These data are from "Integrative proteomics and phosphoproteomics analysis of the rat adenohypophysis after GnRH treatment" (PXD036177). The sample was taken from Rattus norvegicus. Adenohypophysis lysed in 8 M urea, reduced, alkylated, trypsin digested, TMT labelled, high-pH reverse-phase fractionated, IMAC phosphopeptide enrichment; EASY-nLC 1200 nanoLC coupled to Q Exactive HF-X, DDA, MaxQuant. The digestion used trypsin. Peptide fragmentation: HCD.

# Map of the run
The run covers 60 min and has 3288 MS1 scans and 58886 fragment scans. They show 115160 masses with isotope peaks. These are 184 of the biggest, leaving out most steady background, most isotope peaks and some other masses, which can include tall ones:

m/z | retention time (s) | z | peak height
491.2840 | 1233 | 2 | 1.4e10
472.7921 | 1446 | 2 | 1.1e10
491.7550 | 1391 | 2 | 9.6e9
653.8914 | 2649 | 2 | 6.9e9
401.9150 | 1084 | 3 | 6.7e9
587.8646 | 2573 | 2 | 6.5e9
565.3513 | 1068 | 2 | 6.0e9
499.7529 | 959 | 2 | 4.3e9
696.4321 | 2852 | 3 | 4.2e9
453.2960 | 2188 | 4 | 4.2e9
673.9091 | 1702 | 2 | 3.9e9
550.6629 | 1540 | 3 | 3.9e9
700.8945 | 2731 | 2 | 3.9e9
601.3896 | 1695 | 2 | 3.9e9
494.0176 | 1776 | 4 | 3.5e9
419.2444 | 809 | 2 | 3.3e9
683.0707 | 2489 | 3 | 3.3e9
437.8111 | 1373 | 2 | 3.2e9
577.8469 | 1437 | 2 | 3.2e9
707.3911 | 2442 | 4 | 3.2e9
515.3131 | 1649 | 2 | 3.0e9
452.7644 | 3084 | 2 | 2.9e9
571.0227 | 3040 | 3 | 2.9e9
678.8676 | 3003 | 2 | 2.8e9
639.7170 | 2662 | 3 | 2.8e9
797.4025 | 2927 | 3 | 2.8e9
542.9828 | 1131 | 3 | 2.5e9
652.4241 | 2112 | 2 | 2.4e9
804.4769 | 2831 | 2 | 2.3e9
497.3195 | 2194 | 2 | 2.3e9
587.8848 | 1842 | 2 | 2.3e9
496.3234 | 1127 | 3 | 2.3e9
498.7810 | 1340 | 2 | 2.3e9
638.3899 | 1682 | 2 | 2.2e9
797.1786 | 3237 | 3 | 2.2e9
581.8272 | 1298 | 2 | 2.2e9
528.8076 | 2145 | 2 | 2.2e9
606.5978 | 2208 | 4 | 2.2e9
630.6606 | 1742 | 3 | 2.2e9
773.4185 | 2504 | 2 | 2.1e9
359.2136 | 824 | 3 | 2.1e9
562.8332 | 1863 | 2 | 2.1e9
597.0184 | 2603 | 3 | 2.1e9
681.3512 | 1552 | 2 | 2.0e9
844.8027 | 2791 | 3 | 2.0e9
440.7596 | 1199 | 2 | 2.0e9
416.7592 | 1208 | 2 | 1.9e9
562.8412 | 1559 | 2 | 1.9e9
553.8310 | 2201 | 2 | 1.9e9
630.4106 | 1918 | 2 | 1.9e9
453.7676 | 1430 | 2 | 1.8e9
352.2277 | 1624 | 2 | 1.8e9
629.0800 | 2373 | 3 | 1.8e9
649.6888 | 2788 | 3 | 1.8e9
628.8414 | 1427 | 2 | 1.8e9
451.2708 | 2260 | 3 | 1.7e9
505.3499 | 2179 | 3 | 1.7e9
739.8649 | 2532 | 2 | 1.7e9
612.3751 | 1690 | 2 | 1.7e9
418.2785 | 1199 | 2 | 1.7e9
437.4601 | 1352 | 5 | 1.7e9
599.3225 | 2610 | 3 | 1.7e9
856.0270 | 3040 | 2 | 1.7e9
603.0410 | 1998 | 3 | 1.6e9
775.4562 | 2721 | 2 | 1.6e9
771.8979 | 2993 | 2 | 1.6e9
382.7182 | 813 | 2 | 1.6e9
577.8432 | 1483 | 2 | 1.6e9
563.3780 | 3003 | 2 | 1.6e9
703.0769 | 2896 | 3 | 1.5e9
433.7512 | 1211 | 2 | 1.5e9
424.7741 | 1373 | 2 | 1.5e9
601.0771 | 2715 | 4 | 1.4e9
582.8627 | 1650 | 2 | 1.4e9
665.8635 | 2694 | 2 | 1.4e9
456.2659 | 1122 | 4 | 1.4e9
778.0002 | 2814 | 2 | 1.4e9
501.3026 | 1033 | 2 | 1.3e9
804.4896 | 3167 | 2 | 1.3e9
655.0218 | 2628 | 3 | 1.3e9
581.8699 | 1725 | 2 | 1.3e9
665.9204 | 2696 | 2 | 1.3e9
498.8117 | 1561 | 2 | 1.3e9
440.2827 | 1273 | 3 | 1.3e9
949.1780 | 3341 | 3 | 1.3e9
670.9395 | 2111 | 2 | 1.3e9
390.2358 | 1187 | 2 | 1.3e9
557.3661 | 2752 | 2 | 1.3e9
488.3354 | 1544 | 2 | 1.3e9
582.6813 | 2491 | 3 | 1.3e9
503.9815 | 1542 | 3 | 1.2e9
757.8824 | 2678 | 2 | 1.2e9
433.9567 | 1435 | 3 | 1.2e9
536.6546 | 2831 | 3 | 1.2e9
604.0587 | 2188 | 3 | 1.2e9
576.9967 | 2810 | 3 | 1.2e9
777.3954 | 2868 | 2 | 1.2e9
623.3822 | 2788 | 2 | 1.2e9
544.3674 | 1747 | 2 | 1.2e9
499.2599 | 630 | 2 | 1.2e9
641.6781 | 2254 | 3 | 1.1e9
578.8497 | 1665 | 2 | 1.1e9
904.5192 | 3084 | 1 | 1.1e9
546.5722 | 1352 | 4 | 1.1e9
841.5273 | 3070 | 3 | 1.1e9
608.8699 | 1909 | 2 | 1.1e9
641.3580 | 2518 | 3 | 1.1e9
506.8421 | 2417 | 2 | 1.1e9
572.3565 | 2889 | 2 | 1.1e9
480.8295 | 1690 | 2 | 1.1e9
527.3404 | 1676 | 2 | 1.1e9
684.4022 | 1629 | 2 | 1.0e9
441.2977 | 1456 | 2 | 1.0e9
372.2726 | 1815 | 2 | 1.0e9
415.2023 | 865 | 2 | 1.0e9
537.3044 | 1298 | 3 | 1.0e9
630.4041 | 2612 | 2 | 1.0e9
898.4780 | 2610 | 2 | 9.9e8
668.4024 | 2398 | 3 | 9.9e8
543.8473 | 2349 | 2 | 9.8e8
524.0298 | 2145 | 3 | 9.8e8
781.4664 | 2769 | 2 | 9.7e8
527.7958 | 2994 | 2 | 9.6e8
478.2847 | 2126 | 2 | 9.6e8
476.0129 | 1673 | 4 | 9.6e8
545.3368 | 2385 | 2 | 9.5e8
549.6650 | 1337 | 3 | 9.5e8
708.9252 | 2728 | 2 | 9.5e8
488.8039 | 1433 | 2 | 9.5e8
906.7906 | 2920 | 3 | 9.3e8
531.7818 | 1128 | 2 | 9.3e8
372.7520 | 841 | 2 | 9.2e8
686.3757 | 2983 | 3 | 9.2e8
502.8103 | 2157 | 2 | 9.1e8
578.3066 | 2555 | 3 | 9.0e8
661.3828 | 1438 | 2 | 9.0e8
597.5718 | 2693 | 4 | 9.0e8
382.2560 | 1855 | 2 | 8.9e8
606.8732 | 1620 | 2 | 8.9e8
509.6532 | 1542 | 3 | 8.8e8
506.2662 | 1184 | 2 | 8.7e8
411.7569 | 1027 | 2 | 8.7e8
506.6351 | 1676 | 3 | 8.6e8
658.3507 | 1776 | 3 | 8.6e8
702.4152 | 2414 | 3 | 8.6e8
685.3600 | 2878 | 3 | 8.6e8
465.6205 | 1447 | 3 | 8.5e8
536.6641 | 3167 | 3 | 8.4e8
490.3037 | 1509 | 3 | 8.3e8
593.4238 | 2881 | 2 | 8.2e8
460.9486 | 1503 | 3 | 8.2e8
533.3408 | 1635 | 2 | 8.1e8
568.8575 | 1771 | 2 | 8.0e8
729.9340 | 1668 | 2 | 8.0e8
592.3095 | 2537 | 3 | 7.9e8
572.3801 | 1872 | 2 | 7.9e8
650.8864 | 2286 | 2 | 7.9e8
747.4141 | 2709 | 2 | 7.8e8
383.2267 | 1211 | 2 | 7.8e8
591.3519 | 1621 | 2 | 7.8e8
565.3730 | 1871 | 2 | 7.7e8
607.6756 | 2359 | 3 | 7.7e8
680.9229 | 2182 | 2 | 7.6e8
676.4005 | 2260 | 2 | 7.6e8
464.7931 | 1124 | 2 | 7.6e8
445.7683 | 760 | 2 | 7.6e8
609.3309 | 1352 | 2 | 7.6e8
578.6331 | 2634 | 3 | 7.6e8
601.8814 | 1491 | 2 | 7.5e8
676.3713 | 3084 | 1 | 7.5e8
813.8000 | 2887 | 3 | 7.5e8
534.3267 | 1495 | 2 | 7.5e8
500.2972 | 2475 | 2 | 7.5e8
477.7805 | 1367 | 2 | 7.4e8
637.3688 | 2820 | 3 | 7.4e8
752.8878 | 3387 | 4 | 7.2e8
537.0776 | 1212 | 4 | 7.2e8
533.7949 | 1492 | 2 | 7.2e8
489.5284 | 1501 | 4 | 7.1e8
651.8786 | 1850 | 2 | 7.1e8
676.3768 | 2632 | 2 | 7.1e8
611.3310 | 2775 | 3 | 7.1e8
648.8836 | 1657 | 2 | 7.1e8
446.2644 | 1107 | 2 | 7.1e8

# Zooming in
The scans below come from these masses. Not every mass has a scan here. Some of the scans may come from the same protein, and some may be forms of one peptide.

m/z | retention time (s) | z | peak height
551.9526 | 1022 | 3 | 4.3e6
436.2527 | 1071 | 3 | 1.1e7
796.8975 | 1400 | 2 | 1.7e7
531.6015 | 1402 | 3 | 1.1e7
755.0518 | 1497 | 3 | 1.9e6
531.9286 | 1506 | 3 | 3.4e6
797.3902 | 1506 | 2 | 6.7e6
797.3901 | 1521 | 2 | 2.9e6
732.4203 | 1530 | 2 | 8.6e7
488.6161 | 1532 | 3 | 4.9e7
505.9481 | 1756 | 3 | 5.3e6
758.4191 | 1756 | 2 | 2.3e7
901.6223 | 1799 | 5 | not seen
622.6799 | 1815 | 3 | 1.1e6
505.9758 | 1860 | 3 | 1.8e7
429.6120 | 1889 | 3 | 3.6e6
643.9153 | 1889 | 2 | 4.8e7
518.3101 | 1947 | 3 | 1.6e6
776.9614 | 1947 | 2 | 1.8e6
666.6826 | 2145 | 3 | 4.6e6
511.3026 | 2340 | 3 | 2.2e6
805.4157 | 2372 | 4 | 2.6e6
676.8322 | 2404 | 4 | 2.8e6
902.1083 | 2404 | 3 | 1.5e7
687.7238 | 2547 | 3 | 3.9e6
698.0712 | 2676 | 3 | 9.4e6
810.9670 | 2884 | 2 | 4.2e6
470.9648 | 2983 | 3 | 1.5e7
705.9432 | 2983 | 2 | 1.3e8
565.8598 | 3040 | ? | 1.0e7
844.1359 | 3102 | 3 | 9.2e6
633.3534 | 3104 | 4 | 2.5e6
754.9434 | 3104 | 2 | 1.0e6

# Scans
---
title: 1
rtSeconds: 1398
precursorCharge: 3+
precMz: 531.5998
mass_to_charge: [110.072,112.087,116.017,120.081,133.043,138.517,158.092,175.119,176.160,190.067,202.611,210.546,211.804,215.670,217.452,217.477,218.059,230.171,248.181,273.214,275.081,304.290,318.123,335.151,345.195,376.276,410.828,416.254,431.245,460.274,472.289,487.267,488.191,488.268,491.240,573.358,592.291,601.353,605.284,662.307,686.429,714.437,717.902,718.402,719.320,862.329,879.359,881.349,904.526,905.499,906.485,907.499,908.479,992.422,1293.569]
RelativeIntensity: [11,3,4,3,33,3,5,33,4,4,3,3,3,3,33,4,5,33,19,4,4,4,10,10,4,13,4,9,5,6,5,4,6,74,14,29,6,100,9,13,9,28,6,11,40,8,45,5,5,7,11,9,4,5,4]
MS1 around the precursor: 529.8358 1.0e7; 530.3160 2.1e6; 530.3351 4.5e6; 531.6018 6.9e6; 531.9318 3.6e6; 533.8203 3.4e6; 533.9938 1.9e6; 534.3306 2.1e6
Top candidate: [TMT6plex]-SNGLIC[Carbamidomethyl]GGNGVC[Carbamidomethyl]R (confidence 99%)
Protein: Integrin beta-1 (Itgb1, P49134)
Fragment ions:
112.09  imm R-NH3
133.04  imm C(cam)
158.09  y1-NH3
175.12  y1
218.06  C[Carbamidomethyl]G internal
230.17  cleaved tag
275.08  C[Carbamidomethyl]GG internal
318.12  y2-NH3
335.15  y2
431.25  b2
460.27  a3
488.27  b3
491.24  y4
573.36  a4
601.35  b4
605.28  y5
662.31  y6
714.44  b5
719.32  y7
862.33  y8-NH3
879.36  y8

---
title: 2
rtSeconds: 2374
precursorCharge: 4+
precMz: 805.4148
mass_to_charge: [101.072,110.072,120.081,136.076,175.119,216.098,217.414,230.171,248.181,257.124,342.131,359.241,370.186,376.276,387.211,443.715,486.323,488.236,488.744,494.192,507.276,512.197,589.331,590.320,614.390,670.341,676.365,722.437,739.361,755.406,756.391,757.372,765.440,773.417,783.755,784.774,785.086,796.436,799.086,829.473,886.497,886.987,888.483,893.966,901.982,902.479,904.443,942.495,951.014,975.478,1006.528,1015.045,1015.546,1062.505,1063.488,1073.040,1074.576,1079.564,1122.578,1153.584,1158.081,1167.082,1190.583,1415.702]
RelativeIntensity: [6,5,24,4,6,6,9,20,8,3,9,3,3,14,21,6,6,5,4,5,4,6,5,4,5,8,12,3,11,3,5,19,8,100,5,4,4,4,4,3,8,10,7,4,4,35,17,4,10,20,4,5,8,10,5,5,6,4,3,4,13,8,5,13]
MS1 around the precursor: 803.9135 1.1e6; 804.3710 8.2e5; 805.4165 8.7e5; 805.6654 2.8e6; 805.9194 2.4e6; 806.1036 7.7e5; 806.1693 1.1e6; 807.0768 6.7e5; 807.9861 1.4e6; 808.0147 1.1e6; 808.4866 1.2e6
Top candidate: [TMT6plex]-NYYSFASQQQK[TMT6plex]PEDSTIPSTELAR (confidence 99%)
Protein: 26S proteasome non-ATPase regulatory subunit 8 (Psmd8, F1LMQ3)
Fragment ions:
101.07  imm Q
120.08  imm F
136.08  imm Y
175.12  y1
216.10  SQ internal
230.17  cleaved tag
257.12  QQ internal
342.13  PED internal
359.24  y3
387.21  y7^2+
486.32  QK[TMT6plex] internal
507.28  b2
589.33  y5
670.34  b3
676.37  y6
739.36  b4-H2O
755.41  y7-H2O
756.39  y7-NH3
757.37  b4
773.42  y7
886.50  y8
886.99  y14^2+
893.97  b11-NH3^2+
902.48  b11^2+
904.44  b5
942.50  b12-NH3^2+
951.01  b12^2+
975.48  b6
1006.53  b13-H2O^2+
1015.05  y16^2+
1015.55  y16^2+ isotope
1062.51  b7
1073.04  b14^2+
1074.58  y10
1122.58  y18^2+
1158.08  b16-H2O^2+
1167.08  b16^2+
1190.58  b8
1415.70  y13

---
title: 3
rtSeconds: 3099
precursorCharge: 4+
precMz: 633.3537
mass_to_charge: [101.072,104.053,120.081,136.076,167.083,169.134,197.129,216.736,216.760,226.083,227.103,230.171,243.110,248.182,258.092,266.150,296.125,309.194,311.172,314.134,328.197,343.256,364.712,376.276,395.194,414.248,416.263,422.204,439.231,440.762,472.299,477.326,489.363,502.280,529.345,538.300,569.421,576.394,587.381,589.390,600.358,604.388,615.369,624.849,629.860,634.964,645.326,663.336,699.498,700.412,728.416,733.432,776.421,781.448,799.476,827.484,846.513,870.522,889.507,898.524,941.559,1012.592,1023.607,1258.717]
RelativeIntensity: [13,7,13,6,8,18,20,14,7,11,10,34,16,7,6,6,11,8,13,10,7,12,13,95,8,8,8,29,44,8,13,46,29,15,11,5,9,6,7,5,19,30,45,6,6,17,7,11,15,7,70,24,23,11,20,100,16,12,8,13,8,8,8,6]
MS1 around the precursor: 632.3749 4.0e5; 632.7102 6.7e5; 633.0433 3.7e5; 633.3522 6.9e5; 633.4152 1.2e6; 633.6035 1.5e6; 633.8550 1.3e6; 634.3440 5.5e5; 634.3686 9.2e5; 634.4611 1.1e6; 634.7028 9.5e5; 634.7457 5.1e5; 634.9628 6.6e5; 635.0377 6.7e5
Top candidate: [TMT6plex]-GQSLPSVMGSVPESVLEDIK[TMT6plex] (confidence 90%)
Protein: Actin related protein 10 (Actr10, A0A8I6A8R4)
Fragment ions:
101.07  imm Q
104.05  imm M
230.17  cleaved tag
296.13  PES-H2O internal
314.13  PES internal
376.28  y1
489.36  y2
502.28  b3
604.39  y3
615.37  b4
629.86  y9^2+
733.43  y4
781.45  b6-H2O
846.51  y5
870.52  a7
898.52  b7
1258.72  y9

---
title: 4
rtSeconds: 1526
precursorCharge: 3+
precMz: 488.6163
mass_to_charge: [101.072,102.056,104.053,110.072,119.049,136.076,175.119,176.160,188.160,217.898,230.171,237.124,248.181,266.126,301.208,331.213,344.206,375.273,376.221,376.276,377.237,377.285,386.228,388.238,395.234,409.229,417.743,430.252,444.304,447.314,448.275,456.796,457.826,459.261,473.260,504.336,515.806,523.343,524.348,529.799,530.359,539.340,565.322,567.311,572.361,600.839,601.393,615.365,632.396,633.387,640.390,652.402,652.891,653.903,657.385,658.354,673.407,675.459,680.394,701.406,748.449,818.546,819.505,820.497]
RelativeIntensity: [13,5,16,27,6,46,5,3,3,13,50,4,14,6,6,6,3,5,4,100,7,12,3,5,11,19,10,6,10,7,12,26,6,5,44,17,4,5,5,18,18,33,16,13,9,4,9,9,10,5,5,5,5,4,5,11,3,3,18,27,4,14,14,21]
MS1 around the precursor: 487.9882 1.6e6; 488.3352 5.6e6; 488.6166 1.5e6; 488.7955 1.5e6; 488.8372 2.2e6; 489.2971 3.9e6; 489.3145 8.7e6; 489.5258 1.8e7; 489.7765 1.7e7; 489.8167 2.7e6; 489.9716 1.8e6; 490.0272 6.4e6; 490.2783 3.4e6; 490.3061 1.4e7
Top candidate: [TMT6plex]-TIQEMQQK[TMT6plex] (confidence 99%)
Protein: Alpha-actinin-4 (Actn4, Q9QXQ0)
Fragment ions:
101.07  imm Q
102.06  imm E
104.05  imm M
230.17  cleaved tag
331.21  b1
376.28  y1
444.30  b2
504.34  y2
567.31  y7^2+
572.36  b3
615.37  y3-NH3
632.40  y3
673.41  a4
701.41  b4

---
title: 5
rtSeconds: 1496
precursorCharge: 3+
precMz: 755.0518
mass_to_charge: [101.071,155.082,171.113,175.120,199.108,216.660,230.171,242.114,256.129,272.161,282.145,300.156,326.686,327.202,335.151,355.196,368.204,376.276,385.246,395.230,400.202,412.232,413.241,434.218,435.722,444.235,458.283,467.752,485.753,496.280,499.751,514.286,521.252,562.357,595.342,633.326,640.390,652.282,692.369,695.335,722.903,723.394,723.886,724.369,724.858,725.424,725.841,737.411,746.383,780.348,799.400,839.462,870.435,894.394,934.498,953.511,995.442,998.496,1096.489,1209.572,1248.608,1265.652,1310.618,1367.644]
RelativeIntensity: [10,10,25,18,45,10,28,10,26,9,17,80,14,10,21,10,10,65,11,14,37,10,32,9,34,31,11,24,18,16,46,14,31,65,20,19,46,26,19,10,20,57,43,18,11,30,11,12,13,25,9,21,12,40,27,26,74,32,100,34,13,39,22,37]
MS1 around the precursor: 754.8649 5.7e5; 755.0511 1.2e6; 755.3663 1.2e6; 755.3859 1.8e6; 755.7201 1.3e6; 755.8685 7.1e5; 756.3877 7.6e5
Top candidate: [TMT6plex]-EVHGM[Oxidation]AQPSQNNYWK[TMT6plex] (confidence 99%)
Protein: Stromal cell derived factor 2 (Sdf2, D4A4H5)
Fragment ions:
101.07  imm Q
230.17  cleaved tag
326.69  b4^2+
376.28  y1
400.20  b5^2+
435.72  b6^2+
458.28  b2
499.75  b7^2+
562.36  y2
595.34  b3
633.33  y8^2+
724.37  y10-NH3^2+
725.42  y3
799.40  b5
839.46  y4
870.44  b6
934.50  b7-CH4SO
953.51  y5
998.50  b7
1265.65  y8

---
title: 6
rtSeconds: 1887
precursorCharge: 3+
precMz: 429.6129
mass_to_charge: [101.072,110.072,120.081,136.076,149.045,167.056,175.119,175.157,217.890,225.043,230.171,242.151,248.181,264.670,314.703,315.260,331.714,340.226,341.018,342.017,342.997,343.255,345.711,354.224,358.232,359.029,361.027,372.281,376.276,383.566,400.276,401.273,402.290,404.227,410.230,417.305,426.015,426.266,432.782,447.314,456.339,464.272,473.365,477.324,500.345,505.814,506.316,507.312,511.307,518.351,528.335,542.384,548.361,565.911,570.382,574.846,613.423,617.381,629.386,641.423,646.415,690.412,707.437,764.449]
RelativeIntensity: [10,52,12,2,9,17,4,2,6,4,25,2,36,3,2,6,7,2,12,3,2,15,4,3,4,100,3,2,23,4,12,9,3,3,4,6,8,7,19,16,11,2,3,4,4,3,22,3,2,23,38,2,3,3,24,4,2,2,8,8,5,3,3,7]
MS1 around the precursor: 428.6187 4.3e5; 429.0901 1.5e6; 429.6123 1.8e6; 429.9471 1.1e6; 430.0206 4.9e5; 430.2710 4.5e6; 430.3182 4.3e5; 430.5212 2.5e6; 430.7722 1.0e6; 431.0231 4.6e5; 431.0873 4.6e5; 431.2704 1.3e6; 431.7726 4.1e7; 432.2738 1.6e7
Top candidate: [TMT6plex]-GLQIQAAK[TMT6plex] (confidence 95%)
Protein: Actin related protein 10 (Actr10, A0A8I6A8R4)
Fragment ions:
101.07  imm Q
230.17  cleaved tag
372.28  a2
376.28  y1
400.28  b2
447.31  y2
500.35  a3
511.31  b3-NH3
518.35  y3
528.34  b3
613.42  a4
629.39  y4-NH3
641.42  b4
646.42  y4

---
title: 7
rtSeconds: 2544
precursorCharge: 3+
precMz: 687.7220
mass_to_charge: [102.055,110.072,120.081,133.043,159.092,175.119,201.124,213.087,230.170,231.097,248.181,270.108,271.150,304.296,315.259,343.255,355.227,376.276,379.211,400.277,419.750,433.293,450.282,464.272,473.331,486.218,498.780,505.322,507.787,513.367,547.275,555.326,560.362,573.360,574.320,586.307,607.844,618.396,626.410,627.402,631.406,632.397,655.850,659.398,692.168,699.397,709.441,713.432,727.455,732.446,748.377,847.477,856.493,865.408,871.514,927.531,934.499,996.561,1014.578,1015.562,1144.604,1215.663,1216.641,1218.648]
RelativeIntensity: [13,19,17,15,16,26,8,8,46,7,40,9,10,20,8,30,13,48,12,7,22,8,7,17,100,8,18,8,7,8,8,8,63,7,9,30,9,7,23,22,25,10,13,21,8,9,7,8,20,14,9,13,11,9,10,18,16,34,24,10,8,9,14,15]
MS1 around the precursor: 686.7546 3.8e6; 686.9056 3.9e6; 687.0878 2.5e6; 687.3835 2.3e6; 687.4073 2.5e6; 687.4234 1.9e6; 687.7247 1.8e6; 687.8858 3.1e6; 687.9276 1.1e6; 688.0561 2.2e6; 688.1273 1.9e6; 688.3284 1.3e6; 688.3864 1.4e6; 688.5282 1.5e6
Top candidate: [TMT6plex]-IPSVTEASLSDTASPK[TMT6plex] (confidence 99%)
Protein: Sentrin-specific protease 7 (Senp7, D3ZF42)
Fragment ions:
102.06  imm E
201.12  VT internal
213.09  TE-H2O internal
230.17  cleaved tag
231.10  TE internal
315.26  a1
343.26  b1
376.28  y1
473.33  y2
560.36  y3
626.41  b4
631.41  y4
709.44  b5-H2O
727.46  b5
732.45  y5
847.48  y6
856.49  b6
927.53  b7
934.50  y7
996.56  b8-H2O
1014.58  b8

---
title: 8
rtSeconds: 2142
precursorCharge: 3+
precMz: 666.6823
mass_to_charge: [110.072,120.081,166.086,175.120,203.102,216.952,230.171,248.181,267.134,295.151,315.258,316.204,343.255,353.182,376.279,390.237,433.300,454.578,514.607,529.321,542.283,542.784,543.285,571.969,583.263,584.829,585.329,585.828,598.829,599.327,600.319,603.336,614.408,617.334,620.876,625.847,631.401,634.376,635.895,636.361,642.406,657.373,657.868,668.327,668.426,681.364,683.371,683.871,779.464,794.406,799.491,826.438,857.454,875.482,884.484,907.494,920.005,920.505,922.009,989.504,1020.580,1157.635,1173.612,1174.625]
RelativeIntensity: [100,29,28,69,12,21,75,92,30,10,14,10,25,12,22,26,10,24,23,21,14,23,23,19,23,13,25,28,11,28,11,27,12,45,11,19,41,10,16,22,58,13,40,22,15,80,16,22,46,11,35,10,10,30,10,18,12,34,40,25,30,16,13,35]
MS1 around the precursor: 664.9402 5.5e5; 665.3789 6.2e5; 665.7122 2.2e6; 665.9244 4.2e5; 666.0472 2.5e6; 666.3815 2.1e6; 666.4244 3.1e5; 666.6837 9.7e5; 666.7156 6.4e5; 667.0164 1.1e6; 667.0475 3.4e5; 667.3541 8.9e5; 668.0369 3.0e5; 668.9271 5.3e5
Top candidate: [TMT6plex]-ELGIHPYGHQPTATTF (confidence 80%) or another sequence or form (confidence 20%)
Protein: Serine/threonine-protein kinase SIK3 (Sik3, M0RD40), if the peptide is right
Fragment ions:
110.07  imm H
120.08  imm F
166.09  y1
230.17  cleaved tag
267.13  y2
390.24  b5^2+
529.32  b3
583.26  PYGHQ internal
614.41  a4
617.33  b9^2+
642.41  b4
681.36  b10^2+
779.46  b5
857.45  b14-H2O^2+

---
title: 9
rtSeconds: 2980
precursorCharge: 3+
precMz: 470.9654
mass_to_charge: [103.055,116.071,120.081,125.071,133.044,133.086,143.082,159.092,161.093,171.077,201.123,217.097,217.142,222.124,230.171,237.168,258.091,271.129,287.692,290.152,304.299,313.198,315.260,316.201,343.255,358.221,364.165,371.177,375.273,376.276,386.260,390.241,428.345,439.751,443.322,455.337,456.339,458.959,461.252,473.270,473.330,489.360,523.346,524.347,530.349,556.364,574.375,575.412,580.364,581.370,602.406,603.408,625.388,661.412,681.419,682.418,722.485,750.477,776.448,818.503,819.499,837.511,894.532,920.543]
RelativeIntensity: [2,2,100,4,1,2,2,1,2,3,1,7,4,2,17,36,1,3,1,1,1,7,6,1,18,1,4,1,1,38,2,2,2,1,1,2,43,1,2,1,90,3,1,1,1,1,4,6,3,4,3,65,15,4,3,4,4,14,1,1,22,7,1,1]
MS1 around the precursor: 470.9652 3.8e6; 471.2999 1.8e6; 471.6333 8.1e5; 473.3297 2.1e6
Top candidate: [TMT6plex]-ILFFSTPK[TMT6plex] (confidence 99%)
Protein: 26S proteasome non-ATPase regulatory subunit 8 (Psmd8, F1LMQ3)
Fragment ions:
120.08  imm F
230.17  cleaved tag
237.17  y2^2+
287.69  y3^2+
315.26  a1
343.26  b1
376.28  y1
428.35  a2
456.34  b2
473.33  y2
556.36  y3-H2O
574.38  y3
575.41  a3
603.41  b3
661.41  y4
722.49  a4
750.48  b4
819.50  b5-H2O
837.51  b5
920.54  b6-H2O

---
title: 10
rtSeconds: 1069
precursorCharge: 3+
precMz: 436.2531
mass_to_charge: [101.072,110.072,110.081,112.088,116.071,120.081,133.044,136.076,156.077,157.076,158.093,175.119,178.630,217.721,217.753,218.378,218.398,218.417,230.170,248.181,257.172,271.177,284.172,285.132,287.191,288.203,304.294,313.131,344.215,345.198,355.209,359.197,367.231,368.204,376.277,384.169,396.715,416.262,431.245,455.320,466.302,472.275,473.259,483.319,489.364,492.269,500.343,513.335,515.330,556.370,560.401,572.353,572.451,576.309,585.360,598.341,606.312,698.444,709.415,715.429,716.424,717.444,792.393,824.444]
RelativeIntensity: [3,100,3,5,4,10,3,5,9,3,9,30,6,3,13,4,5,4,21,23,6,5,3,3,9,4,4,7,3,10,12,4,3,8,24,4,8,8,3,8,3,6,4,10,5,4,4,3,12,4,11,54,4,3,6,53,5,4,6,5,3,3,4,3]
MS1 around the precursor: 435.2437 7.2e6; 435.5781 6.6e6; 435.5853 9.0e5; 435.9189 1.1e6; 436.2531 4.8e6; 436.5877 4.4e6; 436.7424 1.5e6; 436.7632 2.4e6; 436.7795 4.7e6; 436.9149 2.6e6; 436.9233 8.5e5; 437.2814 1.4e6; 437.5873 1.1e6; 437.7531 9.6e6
Top candidate: [TMT6plex]-GPVDHGVQIR (confidence 99%)
Protein: Cingulin (Cgn, A0ABK0LBY8)
Fragment ions:
101.07  imm Q
110.07  imm H
112.09  imm R-NH3
158.09  y1-NH3
175.12  y1
230.17  cleaved tag
271.18  y2-NH3
287.19  b1
288.20  y2
355.21  y6^2+
359.20  b5-H2O^2+
368.20  b5^2+
396.72  b6^2+
416.26  y3
455.32  a3
483.32  b3
515.33  y4
572.35  y5
598.34  b4
709.42  y6
824.44  y7

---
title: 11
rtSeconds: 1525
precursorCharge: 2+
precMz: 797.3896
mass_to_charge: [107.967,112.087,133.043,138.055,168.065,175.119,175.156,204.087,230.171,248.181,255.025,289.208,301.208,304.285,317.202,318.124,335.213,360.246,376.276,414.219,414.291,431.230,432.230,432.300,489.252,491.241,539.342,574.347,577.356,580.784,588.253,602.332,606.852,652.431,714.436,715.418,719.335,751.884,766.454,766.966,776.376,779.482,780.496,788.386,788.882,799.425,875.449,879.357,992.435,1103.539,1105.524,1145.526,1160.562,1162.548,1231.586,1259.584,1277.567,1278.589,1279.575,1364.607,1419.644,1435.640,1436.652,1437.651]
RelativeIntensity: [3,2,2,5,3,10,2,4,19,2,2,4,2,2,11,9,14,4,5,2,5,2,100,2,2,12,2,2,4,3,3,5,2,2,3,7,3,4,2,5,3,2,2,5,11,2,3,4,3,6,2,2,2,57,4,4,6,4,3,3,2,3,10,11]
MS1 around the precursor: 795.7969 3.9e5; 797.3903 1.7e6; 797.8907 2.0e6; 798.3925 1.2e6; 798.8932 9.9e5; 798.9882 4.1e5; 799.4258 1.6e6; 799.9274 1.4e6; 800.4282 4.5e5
Against scan 1, the neutral mass is about 0.99 Da heavier. The peaks in common include that scan's y1, y4, y7 and y8. Moved by the same mass: scan 1's b2 to 432.23, b3 to 489.25, b4 to 602.33, b5 to 715.42.
Top candidate: [TMT6plex]-SN[Deamidated]GLIC[Carbamidomethyl]GGNGVC[Carbamidomethyl]R (confidence 99%)
Protein: Integrin beta-1 (Itgb1, P49134)
Fragment ions:
112.09  imm R-NH3
133.04  imm C(cam)
175.12  y1
230.17  cleaved tag
289.21  a1
317.20  b1
318.12  y2-NH3
414.22  b2-H2O
432.23  b2
489.25  b3
491.24  y4
588.25  y5-NH3
602.33  b4
715.42  b5
719.34  y7
788.39  precursor-H2O^2+
788.88  precursor-NH3^2+
875.45  b6
879.36  y8
992.44  y9
1103.54  b9
1105.52  y10
1145.53  y11-NH3
1160.56  b10
1162.55  y11
1277.57  y12
1419.64  b12

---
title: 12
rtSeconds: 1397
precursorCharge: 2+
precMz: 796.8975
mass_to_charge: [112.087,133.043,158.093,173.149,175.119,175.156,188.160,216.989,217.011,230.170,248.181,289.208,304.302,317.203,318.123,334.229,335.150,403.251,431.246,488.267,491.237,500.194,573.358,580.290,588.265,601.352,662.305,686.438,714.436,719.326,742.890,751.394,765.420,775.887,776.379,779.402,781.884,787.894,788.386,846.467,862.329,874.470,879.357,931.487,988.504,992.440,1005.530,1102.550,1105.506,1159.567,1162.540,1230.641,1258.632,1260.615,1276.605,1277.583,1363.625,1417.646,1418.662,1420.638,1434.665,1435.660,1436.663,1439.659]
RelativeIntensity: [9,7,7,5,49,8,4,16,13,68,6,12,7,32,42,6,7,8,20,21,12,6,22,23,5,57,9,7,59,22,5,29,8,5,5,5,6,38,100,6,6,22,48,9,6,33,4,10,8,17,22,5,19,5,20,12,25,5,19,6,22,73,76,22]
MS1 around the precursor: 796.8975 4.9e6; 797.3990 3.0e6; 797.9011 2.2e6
Same neutral mass as scan 1, at another charge and at about the same time. Recurring here: scan 1's b4, b5, y1, y2, y4, y6, y7 and y8.
Top candidate: [TMT6plex]-SNGLIC[Carbamidomethyl]GGNGVC[Carbamidomethyl]R (confidence 99%)
Protein: Integrin beta-1 (Itgb1, P49134)
Fragment ions:
112.09  imm R-NH3
133.04  imm C(cam)
158.09  y1-NH3
175.12  y1
230.17  cleaved tag
289.21  a1
317.20  b1
318.12  y2-NH3
335.15  y2
403.25  a2
431.25  b2
488.27  b3
491.24  y4
573.36  a4
601.35  b4
662.31  y6
686.44  a5
714.44  b5
719.33  y7
787.89  precursor-H2O^2+
788.39  precursor-NH3^2+
846.47  a6
862.33  y8-NH3
874.47  b6
879.36  y8
931.49  b7
988.50  b8
992.44  y9
1102.55  b9
1159.57  b10
1162.54  y11
1230.64  a11
1258.63  b11
1276.61  y12
1418.66  b12

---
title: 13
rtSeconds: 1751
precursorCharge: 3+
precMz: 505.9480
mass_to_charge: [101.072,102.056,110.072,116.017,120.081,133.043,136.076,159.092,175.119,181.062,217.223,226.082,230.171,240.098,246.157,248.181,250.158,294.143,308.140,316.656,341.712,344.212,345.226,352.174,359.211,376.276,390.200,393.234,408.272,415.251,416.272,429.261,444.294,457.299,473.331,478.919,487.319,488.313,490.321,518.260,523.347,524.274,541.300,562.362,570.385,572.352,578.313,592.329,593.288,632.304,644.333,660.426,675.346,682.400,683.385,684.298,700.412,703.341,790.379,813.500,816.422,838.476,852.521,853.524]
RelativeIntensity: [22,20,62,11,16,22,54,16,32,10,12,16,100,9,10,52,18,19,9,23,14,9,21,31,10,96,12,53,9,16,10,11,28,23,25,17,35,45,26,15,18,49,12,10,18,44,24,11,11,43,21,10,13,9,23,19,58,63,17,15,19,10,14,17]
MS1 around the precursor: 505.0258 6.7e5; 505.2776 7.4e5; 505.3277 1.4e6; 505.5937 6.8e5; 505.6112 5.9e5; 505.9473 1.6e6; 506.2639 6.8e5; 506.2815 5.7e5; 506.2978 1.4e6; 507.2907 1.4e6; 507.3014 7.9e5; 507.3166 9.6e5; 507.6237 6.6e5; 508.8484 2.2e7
Top candidate: [TMT6plex]-C[Carbamidomethyl]QNALQQVVAR (confidence 99%)
Protein: Glutamine--fructose-6-phosphate aminotransferase [isomerizing] 1 (Gfpt1, P82808)
Fragment ions:
101.07  imm Q
133.04  imm C(cam)
175.12  y1
230.17  cleaved tag
246.16  y2
345.23  y3
390.20  b1
444.29  y4
518.26  b2
572.35  y5
632.30  b3
675.35  a4
683.39  y6-NH3
700.41  y6
703.34  b4
813.50  y7
816.42  b5

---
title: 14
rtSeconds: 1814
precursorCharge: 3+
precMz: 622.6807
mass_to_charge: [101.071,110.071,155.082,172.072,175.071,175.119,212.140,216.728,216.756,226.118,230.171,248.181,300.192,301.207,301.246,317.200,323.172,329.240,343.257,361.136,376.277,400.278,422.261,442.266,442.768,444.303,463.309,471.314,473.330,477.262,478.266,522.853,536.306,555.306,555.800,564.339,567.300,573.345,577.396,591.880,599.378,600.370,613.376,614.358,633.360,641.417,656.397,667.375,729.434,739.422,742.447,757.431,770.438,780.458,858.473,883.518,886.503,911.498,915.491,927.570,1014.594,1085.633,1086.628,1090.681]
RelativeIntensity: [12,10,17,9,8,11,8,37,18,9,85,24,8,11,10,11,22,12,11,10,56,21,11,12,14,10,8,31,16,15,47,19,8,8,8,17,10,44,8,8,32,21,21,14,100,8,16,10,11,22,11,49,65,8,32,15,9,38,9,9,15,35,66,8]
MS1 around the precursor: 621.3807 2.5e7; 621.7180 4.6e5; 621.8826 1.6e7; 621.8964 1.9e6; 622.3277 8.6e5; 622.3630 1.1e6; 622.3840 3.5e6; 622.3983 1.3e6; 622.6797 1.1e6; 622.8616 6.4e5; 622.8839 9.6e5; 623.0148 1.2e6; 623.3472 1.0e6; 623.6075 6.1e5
Top candidate: [TMT6plex]-TLEPSPGPPQPC[Carbamidomethyl]K[TMT6plex] (confidence 99%)
Protein: Phosphoinositide phospholipase C (Plcd3, A0ABK0LMR7)
Fragment ions:
101.07  imm Q
230.17  cleaved tag
323.17  PPQ internal
376.28  y1
444.30  b2
478.27  y6^2+
536.31  y2
555.31  y8^2+
573.35  b3
633.36  y3
729.43  a5
739.42  b5-H2O
757.43  b5
858.47  y5
911.50  b7

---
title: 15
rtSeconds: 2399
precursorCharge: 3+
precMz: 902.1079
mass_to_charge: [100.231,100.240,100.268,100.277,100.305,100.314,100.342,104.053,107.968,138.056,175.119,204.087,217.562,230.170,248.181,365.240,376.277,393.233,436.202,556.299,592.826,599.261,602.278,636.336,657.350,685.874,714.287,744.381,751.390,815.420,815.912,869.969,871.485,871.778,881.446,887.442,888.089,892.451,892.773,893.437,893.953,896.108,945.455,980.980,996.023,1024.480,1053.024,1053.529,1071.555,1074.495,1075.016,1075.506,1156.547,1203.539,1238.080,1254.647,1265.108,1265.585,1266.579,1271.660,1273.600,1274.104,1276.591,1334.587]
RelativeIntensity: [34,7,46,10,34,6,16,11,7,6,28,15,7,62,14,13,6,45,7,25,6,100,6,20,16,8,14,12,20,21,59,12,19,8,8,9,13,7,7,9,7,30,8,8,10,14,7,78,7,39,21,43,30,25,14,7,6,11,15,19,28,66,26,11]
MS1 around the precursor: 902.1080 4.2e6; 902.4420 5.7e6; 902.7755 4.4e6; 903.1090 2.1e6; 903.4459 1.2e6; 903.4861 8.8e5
Top candidate: [TMT6plex]-YYTSASGDEMVSLK[TMT6plex]DYC[Carbamidomethyl]TR (confidence 99%)
Protein: Heat shock protein HSP 90-alpha (Hsp90aa1, P82995)
Fragment ions:
104.05  imm M
175.12  y1
230.17  cleaved tag
365.24  a1
393.23  b1
436.20  y3
556.30  b2
592.83  y7^2+
599.26  y4
636.34  y8^2+
657.35  b3
685.87  y9^2+
714.29  y5
744.38  b4
751.39  y10^2+
815.42  b5
815.91  y11^2+
893.44  y13-NH3^2+
896.11  precursor-H2O^3+
945.46  y14^2+
980.98  y15^2+
996.02  b14^2+
1024.48  y16^2+
1053.53  b15^2+
1071.56  y6
1074.50  b8
1075.02  y17^2+
1075.51  b8 isotope
1156.55  y18^2+
1203.54  b9
1254.65  y8-NH3
1265.59  b18^2+
1271.66  y8
1334.59  b10

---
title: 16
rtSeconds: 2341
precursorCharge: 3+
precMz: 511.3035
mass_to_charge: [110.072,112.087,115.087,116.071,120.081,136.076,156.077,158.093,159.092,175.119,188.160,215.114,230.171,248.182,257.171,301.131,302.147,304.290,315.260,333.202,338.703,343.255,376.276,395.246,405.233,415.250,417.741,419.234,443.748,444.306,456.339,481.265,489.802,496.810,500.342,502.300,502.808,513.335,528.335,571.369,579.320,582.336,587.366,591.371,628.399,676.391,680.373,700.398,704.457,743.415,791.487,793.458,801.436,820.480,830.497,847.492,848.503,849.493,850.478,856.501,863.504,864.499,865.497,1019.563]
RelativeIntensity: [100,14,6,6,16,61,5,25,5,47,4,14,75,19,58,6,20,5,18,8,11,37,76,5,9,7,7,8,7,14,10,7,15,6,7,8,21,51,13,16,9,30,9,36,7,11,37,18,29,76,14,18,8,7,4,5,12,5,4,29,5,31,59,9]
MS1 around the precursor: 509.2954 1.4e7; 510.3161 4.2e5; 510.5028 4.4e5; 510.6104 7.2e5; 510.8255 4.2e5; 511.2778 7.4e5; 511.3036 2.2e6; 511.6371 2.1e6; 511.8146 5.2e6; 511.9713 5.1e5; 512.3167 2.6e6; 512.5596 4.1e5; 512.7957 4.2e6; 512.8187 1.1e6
Top candidate: [TMT6plex]-ILDGDLYHK[TMT6plex] (confidence 99%)
Protein: Cytoplasmic dynein 1 light intermediate chain 2 (Dync1li2, Q62698) (or a close relative)
Fragment ions:
110.07  imm H
136.08  imm Y
230.17  cleaved tag
257.17  y2^2+
301.13  YH internal
315.26  a1
338.70  y3^2+
343.26  b1
376.28  y1
395.25  y4^2+
456.34  b2
481.27  y6^2+
513.34  y2
571.37  b3
743.42  b5
856.50  b6
1019.56  b7

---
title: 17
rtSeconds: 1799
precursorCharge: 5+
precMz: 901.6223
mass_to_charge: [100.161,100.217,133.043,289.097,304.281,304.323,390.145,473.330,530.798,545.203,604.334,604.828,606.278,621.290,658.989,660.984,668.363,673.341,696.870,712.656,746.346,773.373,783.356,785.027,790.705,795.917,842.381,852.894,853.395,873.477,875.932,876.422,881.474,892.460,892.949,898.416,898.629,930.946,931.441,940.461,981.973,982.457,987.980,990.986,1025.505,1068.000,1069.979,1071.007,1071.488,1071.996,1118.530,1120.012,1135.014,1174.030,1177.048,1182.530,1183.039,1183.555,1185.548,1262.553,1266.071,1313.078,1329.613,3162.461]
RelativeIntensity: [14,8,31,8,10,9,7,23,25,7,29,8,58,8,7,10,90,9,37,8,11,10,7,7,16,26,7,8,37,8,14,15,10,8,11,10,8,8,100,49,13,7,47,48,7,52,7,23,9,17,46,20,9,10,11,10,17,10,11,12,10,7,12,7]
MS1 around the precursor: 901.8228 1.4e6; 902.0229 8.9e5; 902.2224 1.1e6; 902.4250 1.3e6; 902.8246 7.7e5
Top candidate: [TMT6plex]-C[Carbamidomethyl]TDPK[TMT6plex]FQGPTC[Carbamidomethyl]ETC[Carbamidomethyl]QTC[Carbamidomethyl]LGVC[Carbamidomethyl]AEHK[TMT6plex]EC[Carbamidomethyl]VQC[Carbamidomethyl]R (confidence 99%)
Protein: Integrin beta-1 (Itgb1, P49134)
Fragment ions:
133.04  imm C(cam)
289.10  C[Carbamidomethyl]Q internal
390.15  TC[Carbamidomethyl]Q internal
530.80  b5^2+
604.33  b6^2+
606.28  b3
621.29  y13^3+
658.99  y14^3+
668.36  b7^2+
673.34  y8^2+
696.87  b8^2+
773.37  y10^2+
795.92  b10^2+
853.40  y11^2+
875.93  b11^2+
931.44  y13^2+
940.46  b12^2+
981.97  b13-H2O^2+
982.46  b13-NH3^2+
987.98  y14^2+
990.99  b13^2+
1068.00  y15^2+
1071.01  b14^2+
1118.53  y16^2+
1135.01  b15^2+
1174.03  y17-NH3^2+
1177.05  b16-NH3^2+
1182.53  y17^2+
1183.04  y17^2+ isotope
1185.55  b16^2+
1262.55  y18^2+
1313.08  y19^2+

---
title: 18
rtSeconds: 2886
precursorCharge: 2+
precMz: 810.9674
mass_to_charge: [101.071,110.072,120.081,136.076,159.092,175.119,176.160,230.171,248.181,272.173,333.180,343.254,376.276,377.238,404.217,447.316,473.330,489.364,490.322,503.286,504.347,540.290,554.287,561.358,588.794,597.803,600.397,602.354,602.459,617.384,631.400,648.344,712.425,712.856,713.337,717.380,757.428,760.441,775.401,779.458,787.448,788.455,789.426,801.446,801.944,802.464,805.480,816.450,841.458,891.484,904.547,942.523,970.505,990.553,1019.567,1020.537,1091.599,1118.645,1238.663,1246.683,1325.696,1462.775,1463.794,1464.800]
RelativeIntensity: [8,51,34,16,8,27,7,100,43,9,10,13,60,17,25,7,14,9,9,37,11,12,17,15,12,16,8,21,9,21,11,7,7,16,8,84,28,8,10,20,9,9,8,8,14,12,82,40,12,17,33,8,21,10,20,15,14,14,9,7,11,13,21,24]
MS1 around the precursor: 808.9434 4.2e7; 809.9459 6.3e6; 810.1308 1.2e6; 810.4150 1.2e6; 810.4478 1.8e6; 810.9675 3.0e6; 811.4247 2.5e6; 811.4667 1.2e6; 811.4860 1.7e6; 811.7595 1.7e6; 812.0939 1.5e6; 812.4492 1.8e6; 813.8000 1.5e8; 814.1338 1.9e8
Top candidate: [TMT6plex]-CAVVDVPFGGAK[TMT6plex] (confidence 99%)
Protein: Glutamate dehydrogenase 1, mitochondrial (Glud1, P10860)
Fragment ions:
120.08  imm F
230.17  cleaved tag
333.18  b1
376.28  y1
404.22  b2
447.32  y2
503.29  b3
561.36  y4
602.35  b4
717.38  b5
788.46  y6-NH3
805.48  y6
816.45  b6
904.55  y7
1019.57  y8
1118.65  y9

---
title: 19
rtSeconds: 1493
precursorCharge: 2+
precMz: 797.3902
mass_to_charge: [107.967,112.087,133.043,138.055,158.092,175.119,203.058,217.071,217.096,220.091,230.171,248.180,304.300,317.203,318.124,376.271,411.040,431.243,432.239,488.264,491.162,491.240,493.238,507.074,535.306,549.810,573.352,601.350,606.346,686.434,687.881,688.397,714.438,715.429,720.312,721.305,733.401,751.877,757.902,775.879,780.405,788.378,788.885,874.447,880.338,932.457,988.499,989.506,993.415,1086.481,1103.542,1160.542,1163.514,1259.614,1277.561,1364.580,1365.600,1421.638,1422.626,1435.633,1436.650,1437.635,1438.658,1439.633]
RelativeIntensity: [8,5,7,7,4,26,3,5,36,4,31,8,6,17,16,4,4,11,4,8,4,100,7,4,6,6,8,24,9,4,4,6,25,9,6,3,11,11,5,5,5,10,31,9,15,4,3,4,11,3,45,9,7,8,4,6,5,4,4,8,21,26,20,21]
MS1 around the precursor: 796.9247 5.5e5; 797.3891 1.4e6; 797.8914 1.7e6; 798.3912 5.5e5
Same precursor as scan 11. A modification may sit on another residue here, which would move the fragments between the two sites. The peaks in common include scan 11's b1, b9, b10, y1, y4 and y12.
Top candidate: [TMT6plex]-SNGLIC[Carbamidomethyl]GGN[Deamidated]GVC[Carbamidomethyl]R (confidence 99%)
Protein: Integrin beta-1 (Itgb1, P49134)
Fragment ions:
112.09  imm R-NH3
133.04  imm C(cam)
158.09  y1-NH3
175.12  y1
230.17  cleaved tag
317.20  b1
318.12  y2-NH3
431.24  b2
488.26  b3
491.24  y4
573.35  a4
601.35  b4
686.43  a5
714.44  b5
720.31  y7
788.38  precursor-H2O^2+
788.89  precursor-NH3^2+
880.34  y8
988.50  b8
989.51  b8 isotope
993.42  y9
1103.54  b9
1160.54  b10
1163.51  y11
1259.61  b11
1277.56  y12

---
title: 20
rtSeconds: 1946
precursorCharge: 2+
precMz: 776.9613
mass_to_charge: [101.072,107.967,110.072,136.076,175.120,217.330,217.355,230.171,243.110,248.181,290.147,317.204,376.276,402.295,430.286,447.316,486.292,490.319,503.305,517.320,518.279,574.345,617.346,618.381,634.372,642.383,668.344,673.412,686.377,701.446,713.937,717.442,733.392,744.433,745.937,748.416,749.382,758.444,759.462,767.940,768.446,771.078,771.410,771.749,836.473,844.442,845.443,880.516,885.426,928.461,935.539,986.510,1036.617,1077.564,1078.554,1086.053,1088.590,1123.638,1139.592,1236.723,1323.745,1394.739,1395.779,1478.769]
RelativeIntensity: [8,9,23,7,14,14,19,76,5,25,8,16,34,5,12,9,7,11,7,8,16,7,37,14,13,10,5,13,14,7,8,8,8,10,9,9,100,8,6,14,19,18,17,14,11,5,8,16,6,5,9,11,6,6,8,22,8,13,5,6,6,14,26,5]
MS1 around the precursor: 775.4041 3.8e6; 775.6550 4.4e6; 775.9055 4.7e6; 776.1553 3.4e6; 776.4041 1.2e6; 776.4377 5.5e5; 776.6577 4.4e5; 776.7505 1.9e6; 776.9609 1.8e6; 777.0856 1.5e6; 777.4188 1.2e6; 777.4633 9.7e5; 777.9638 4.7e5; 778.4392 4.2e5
Top candidate: [TMT6plex]-SISGVYVQNK[TMT6plex] (confidence 99%)
Protein: Nuclear autoantigenic sperm protein (Nasp, Q66HD3)
Fragment ions:
101.07  imm Q
136.08  imm Y
230.17  cleaved tag
317.20  b1
376.28  y1
402.30  a2
430.29  b2
490.32  y2
517.32  b3
574.35  b4
618.38  y3
673.41  b5
717.44  y4
767.94  precursor-H2O^2+
768.45  precursor-NH3^2+
836.47  b6
880.52  y5
935.54  b7
1036.62  y7
1123.64  y8
1236.72  y9

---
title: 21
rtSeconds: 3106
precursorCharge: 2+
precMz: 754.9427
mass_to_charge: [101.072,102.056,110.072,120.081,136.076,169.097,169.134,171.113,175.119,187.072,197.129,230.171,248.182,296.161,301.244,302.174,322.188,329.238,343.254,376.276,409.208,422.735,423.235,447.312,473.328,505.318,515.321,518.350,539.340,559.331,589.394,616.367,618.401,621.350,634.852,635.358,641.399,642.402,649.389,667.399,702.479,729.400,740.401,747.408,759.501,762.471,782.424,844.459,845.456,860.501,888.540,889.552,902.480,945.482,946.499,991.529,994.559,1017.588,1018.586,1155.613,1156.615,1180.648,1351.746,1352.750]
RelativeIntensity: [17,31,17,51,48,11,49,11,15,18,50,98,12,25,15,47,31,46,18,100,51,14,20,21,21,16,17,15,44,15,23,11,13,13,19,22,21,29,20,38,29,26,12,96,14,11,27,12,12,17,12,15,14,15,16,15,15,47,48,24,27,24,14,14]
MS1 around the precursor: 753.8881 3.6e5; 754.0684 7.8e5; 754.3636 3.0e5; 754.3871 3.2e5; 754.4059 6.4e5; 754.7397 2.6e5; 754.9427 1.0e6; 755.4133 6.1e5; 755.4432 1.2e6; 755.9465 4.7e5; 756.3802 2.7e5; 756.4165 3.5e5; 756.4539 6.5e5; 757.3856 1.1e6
Top candidate: [TMT6plex]-VWTMLMAAK[TMT6plex] (confidence 99%)
Protein: Kinesin-like protein (Kif3a, A0A8I6AP89)
Fragment ions:
230.17  cleaved tag
301.24  a1
329.24  b1
376.28  y1
447.31  y2
515.32  b2
518.35  y3
616.37  b3
649.39  y4
729.40  b4-H2O
747.41  b4
762.47  y5
860.50  b5
991.53  b6
994.56  y7
1180.65  y8

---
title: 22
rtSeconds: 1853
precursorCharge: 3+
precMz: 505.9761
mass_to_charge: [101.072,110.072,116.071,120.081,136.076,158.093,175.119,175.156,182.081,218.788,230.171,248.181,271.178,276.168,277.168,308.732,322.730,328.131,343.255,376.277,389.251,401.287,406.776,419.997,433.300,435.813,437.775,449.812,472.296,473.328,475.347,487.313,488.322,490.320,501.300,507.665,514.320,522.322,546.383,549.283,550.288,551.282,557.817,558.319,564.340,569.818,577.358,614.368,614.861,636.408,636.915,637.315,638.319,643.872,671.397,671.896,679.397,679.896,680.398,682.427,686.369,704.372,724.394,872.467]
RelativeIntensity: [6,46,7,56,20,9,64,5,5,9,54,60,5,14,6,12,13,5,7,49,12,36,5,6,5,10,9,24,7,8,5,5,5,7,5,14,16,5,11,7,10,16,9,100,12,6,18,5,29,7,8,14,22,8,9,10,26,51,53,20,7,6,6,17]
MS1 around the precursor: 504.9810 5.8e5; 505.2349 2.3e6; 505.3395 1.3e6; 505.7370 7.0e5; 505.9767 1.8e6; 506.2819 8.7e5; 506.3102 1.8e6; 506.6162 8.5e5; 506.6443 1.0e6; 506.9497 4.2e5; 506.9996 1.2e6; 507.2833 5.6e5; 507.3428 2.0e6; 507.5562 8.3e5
Top candidate: [TMT6plex]-GK[TMT6plex]PAMGDIIR (confidence 99%)
Protein: Nuclear FMR1 interacting protein 2 (Nufip2, D3ZC82)
Fragment ions:
158.09  y1-NH3
175.12  y1
230.17  cleaved tag
271.18  y2-NH3
322.73  b2^2+
401.29  y3
406.78  b4^2+
472.30  b5^2+
558.32  b7^2+
614.86  b8^2+
671.40  b9^2+
671.90  b9^2+ isotope
686.37  y6-H2O
704.37  y6
872.47  y8

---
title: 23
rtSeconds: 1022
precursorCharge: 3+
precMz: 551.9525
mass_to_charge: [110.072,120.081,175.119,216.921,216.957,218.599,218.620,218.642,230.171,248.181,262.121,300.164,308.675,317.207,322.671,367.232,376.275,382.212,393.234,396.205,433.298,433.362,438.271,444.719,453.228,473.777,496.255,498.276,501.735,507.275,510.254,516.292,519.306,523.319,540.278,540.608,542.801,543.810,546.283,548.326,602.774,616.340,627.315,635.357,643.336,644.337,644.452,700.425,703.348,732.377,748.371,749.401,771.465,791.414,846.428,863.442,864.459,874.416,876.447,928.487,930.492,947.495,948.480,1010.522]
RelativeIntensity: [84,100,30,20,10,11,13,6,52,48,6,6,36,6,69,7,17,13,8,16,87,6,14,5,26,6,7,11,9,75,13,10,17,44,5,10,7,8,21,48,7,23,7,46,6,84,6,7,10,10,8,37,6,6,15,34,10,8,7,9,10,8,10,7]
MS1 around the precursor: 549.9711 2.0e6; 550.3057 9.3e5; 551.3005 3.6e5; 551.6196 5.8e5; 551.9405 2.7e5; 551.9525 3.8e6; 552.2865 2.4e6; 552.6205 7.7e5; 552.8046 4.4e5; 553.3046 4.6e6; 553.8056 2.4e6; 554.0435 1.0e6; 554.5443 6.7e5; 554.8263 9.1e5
Top candidate: [TMT6plex]-YNHFNNSDGK[TMT6plex] (confidence 99%)
Protein: Major facilitator superfamily domain-containing protein 6 (Mfsd6, A6INV8)
Fragment ions:
110.07  imm H
120.08  imm F
230.17  cleaved tag
262.12  FN internal
322.67  b3^2+
376.28  y1
393.23  b1
396.21  b4^2+
433.30  y2
444.72  b5-NH3^2+
453.23  b5^2+
501.74  b6-NH3^2+
507.28  b2
510.25  b6^2+
546.28  precursor-NH3^3+
548.33  y3
602.77  b8-NH3^2+
616.34  a3
627.32  b3-NH3
635.36  y4
644.34  b3
732.38  y5-NH3
749.40  y5
791.41  b4
846.43  y6-NH3
863.44  y6
1010.52  y7

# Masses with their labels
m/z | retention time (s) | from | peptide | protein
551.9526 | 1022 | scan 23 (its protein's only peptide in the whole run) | [TMT6plex]-YNHFNNSDGK[TMT6plex] | Mfsd6 (rests on one peptide)
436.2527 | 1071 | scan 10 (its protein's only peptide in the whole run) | [TMT6plex]-GPVDHGVQIR | Cgn (rests on one peptide)
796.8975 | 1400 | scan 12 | [TMT6plex]-SNGLIC[Carbamidomethyl]GGNGVC[Carbamidomethyl]R | Itgb1
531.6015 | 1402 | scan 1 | [TMT6plex]-SNGLIC[Carbamidomethyl]GGNGVC[Carbamidomethyl]R | Itgb1
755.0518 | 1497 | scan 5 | [TMT6plex]-EVHGM[Oxidation]AQPSQNNYWK[TMT6plex] | Sdf2
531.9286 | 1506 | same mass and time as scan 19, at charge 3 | [TMT6plex]-SNGLIC[Carbamidomethyl]GGN[Deamidated]GVC[Carbamidomethyl]R | Itgb1
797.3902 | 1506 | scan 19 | [TMT6plex]-SNGLIC[Carbamidomethyl]GGN[Deamidated]GVC[Carbamidomethyl]R | Itgb1
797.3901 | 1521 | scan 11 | [TMT6plex]-SN[Deamidated]GLIC[Carbamidomethyl]GGNGVC[Carbamidomethyl]R | Itgb1
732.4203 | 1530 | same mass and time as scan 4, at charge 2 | [TMT6plex]-TIQEMQQK[TMT6plex] | Actn4
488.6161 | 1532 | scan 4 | [TMT6plex]-TIQEMQQK[TMT6plex] | Actn4
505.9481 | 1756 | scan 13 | [TMT6plex]-C[Carbamidomethyl]QNALQQVVAR | Gfpt1
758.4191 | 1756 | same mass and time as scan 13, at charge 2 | [TMT6plex]-C[Carbamidomethyl]QNALQQVVAR | Gfpt1
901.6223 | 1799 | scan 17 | [TMT6plex]-C[Carbamidomethyl]TDPK[TMT6plex]FQGPTC[Carbamidomethyl]ETC[Carbamidomethyl]QTC[Carbamidomethyl]LGVC[Carbamidomethyl]AEHK[TMT6plex]EC[Carbamidomethyl]VQC[Carbamidomethyl]R | Itgb1
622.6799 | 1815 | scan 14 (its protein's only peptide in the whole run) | [TMT6plex]-TLEPSPGPPQPC[Carbamidomethyl]K[TMT6plex] | Plcd3 (rests on one peptide)
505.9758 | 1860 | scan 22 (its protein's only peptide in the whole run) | [TMT6plex]-GK[TMT6plex]PAMGDIIR | Nufip2 (rests on one peptide)
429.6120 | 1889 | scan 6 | [TMT6plex]-GLQIQAAK[TMT6plex] | Actr10
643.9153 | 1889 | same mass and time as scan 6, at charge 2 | [TMT6plex]-GLQIQAAK[TMT6plex] | Actr10
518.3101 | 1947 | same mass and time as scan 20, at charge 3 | [TMT6plex]-SISGVYVQNK[TMT6plex] | Nasp
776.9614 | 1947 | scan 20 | [TMT6plex]-SISGVYVQNK[TMT6plex] | Nasp
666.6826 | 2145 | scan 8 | [TMT6plex]-ELGIHPYGHQPTATTF (uncertain) | Sik3, if the peptide is right
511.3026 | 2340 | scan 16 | [TMT6plex]-ILDGDLYHK[TMT6plex] | Dync1li2 (or a close relative)
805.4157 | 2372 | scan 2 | [TMT6plex]-NYYSFASQQQK[TMT6plex]PEDSTIPSTELAR | Psmd8
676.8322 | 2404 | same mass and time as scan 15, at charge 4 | [TMT6plex]-YYTSASGDEMVSLK[TMT6plex]DYC[Carbamidomethyl]TR | Hsp90aa1
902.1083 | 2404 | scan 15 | [TMT6plex]-YYTSASGDEMVSLK[TMT6plex]DYC[Carbamidomethyl]TR | Hsp90aa1
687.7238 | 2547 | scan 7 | [TMT6plex]-IPSVTEASLSDTASPK[TMT6plex] | Senp7
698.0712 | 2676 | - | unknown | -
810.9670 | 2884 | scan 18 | [TMT6plex]-CAVVDVPFGGAK[TMT6plex] | Glud1
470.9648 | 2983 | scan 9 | [TMT6plex]-ILFFSTPK[TMT6plex] | Psmd8
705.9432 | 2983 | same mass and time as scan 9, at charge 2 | [TMT6plex]-ILFFSTPK[TMT6plex] | Psmd8
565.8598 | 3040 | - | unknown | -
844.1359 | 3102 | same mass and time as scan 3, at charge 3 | [TMT6plex]-GQSLPSVMGSVPESVLEDIK[TMT6plex] | Actr10
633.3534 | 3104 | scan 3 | [TMT6plex]-GQSLPSVMGSVPESVLEDIK[TMT6plex] | Actr10
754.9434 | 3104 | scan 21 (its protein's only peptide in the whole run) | [TMT6plex]-VWTMLMAAK[TMT6plex] | Kif3a (rests on one peptide)

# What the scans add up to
- Scans 1, 11, 12, 17 and 19: 2 peptides of Integrin beta-1 (Itgb1, P49134). These scans cover residues 564-576 and 621-651 of its 799 residues.
- Scans 2 and 9: 2 peptides of 26S proteasome non-ATPase regulatory subunit 8 (Psmd8, F1LMQ3). These scans cover residues 293-300 and 317-340 of its 353 residues.
- Scans 3 and 6: 2 peptides of Actin related protein 10 (Actr10, A0A8I6A8R4). These scans cover residues 192-211 and 285-292 of its 479 residues.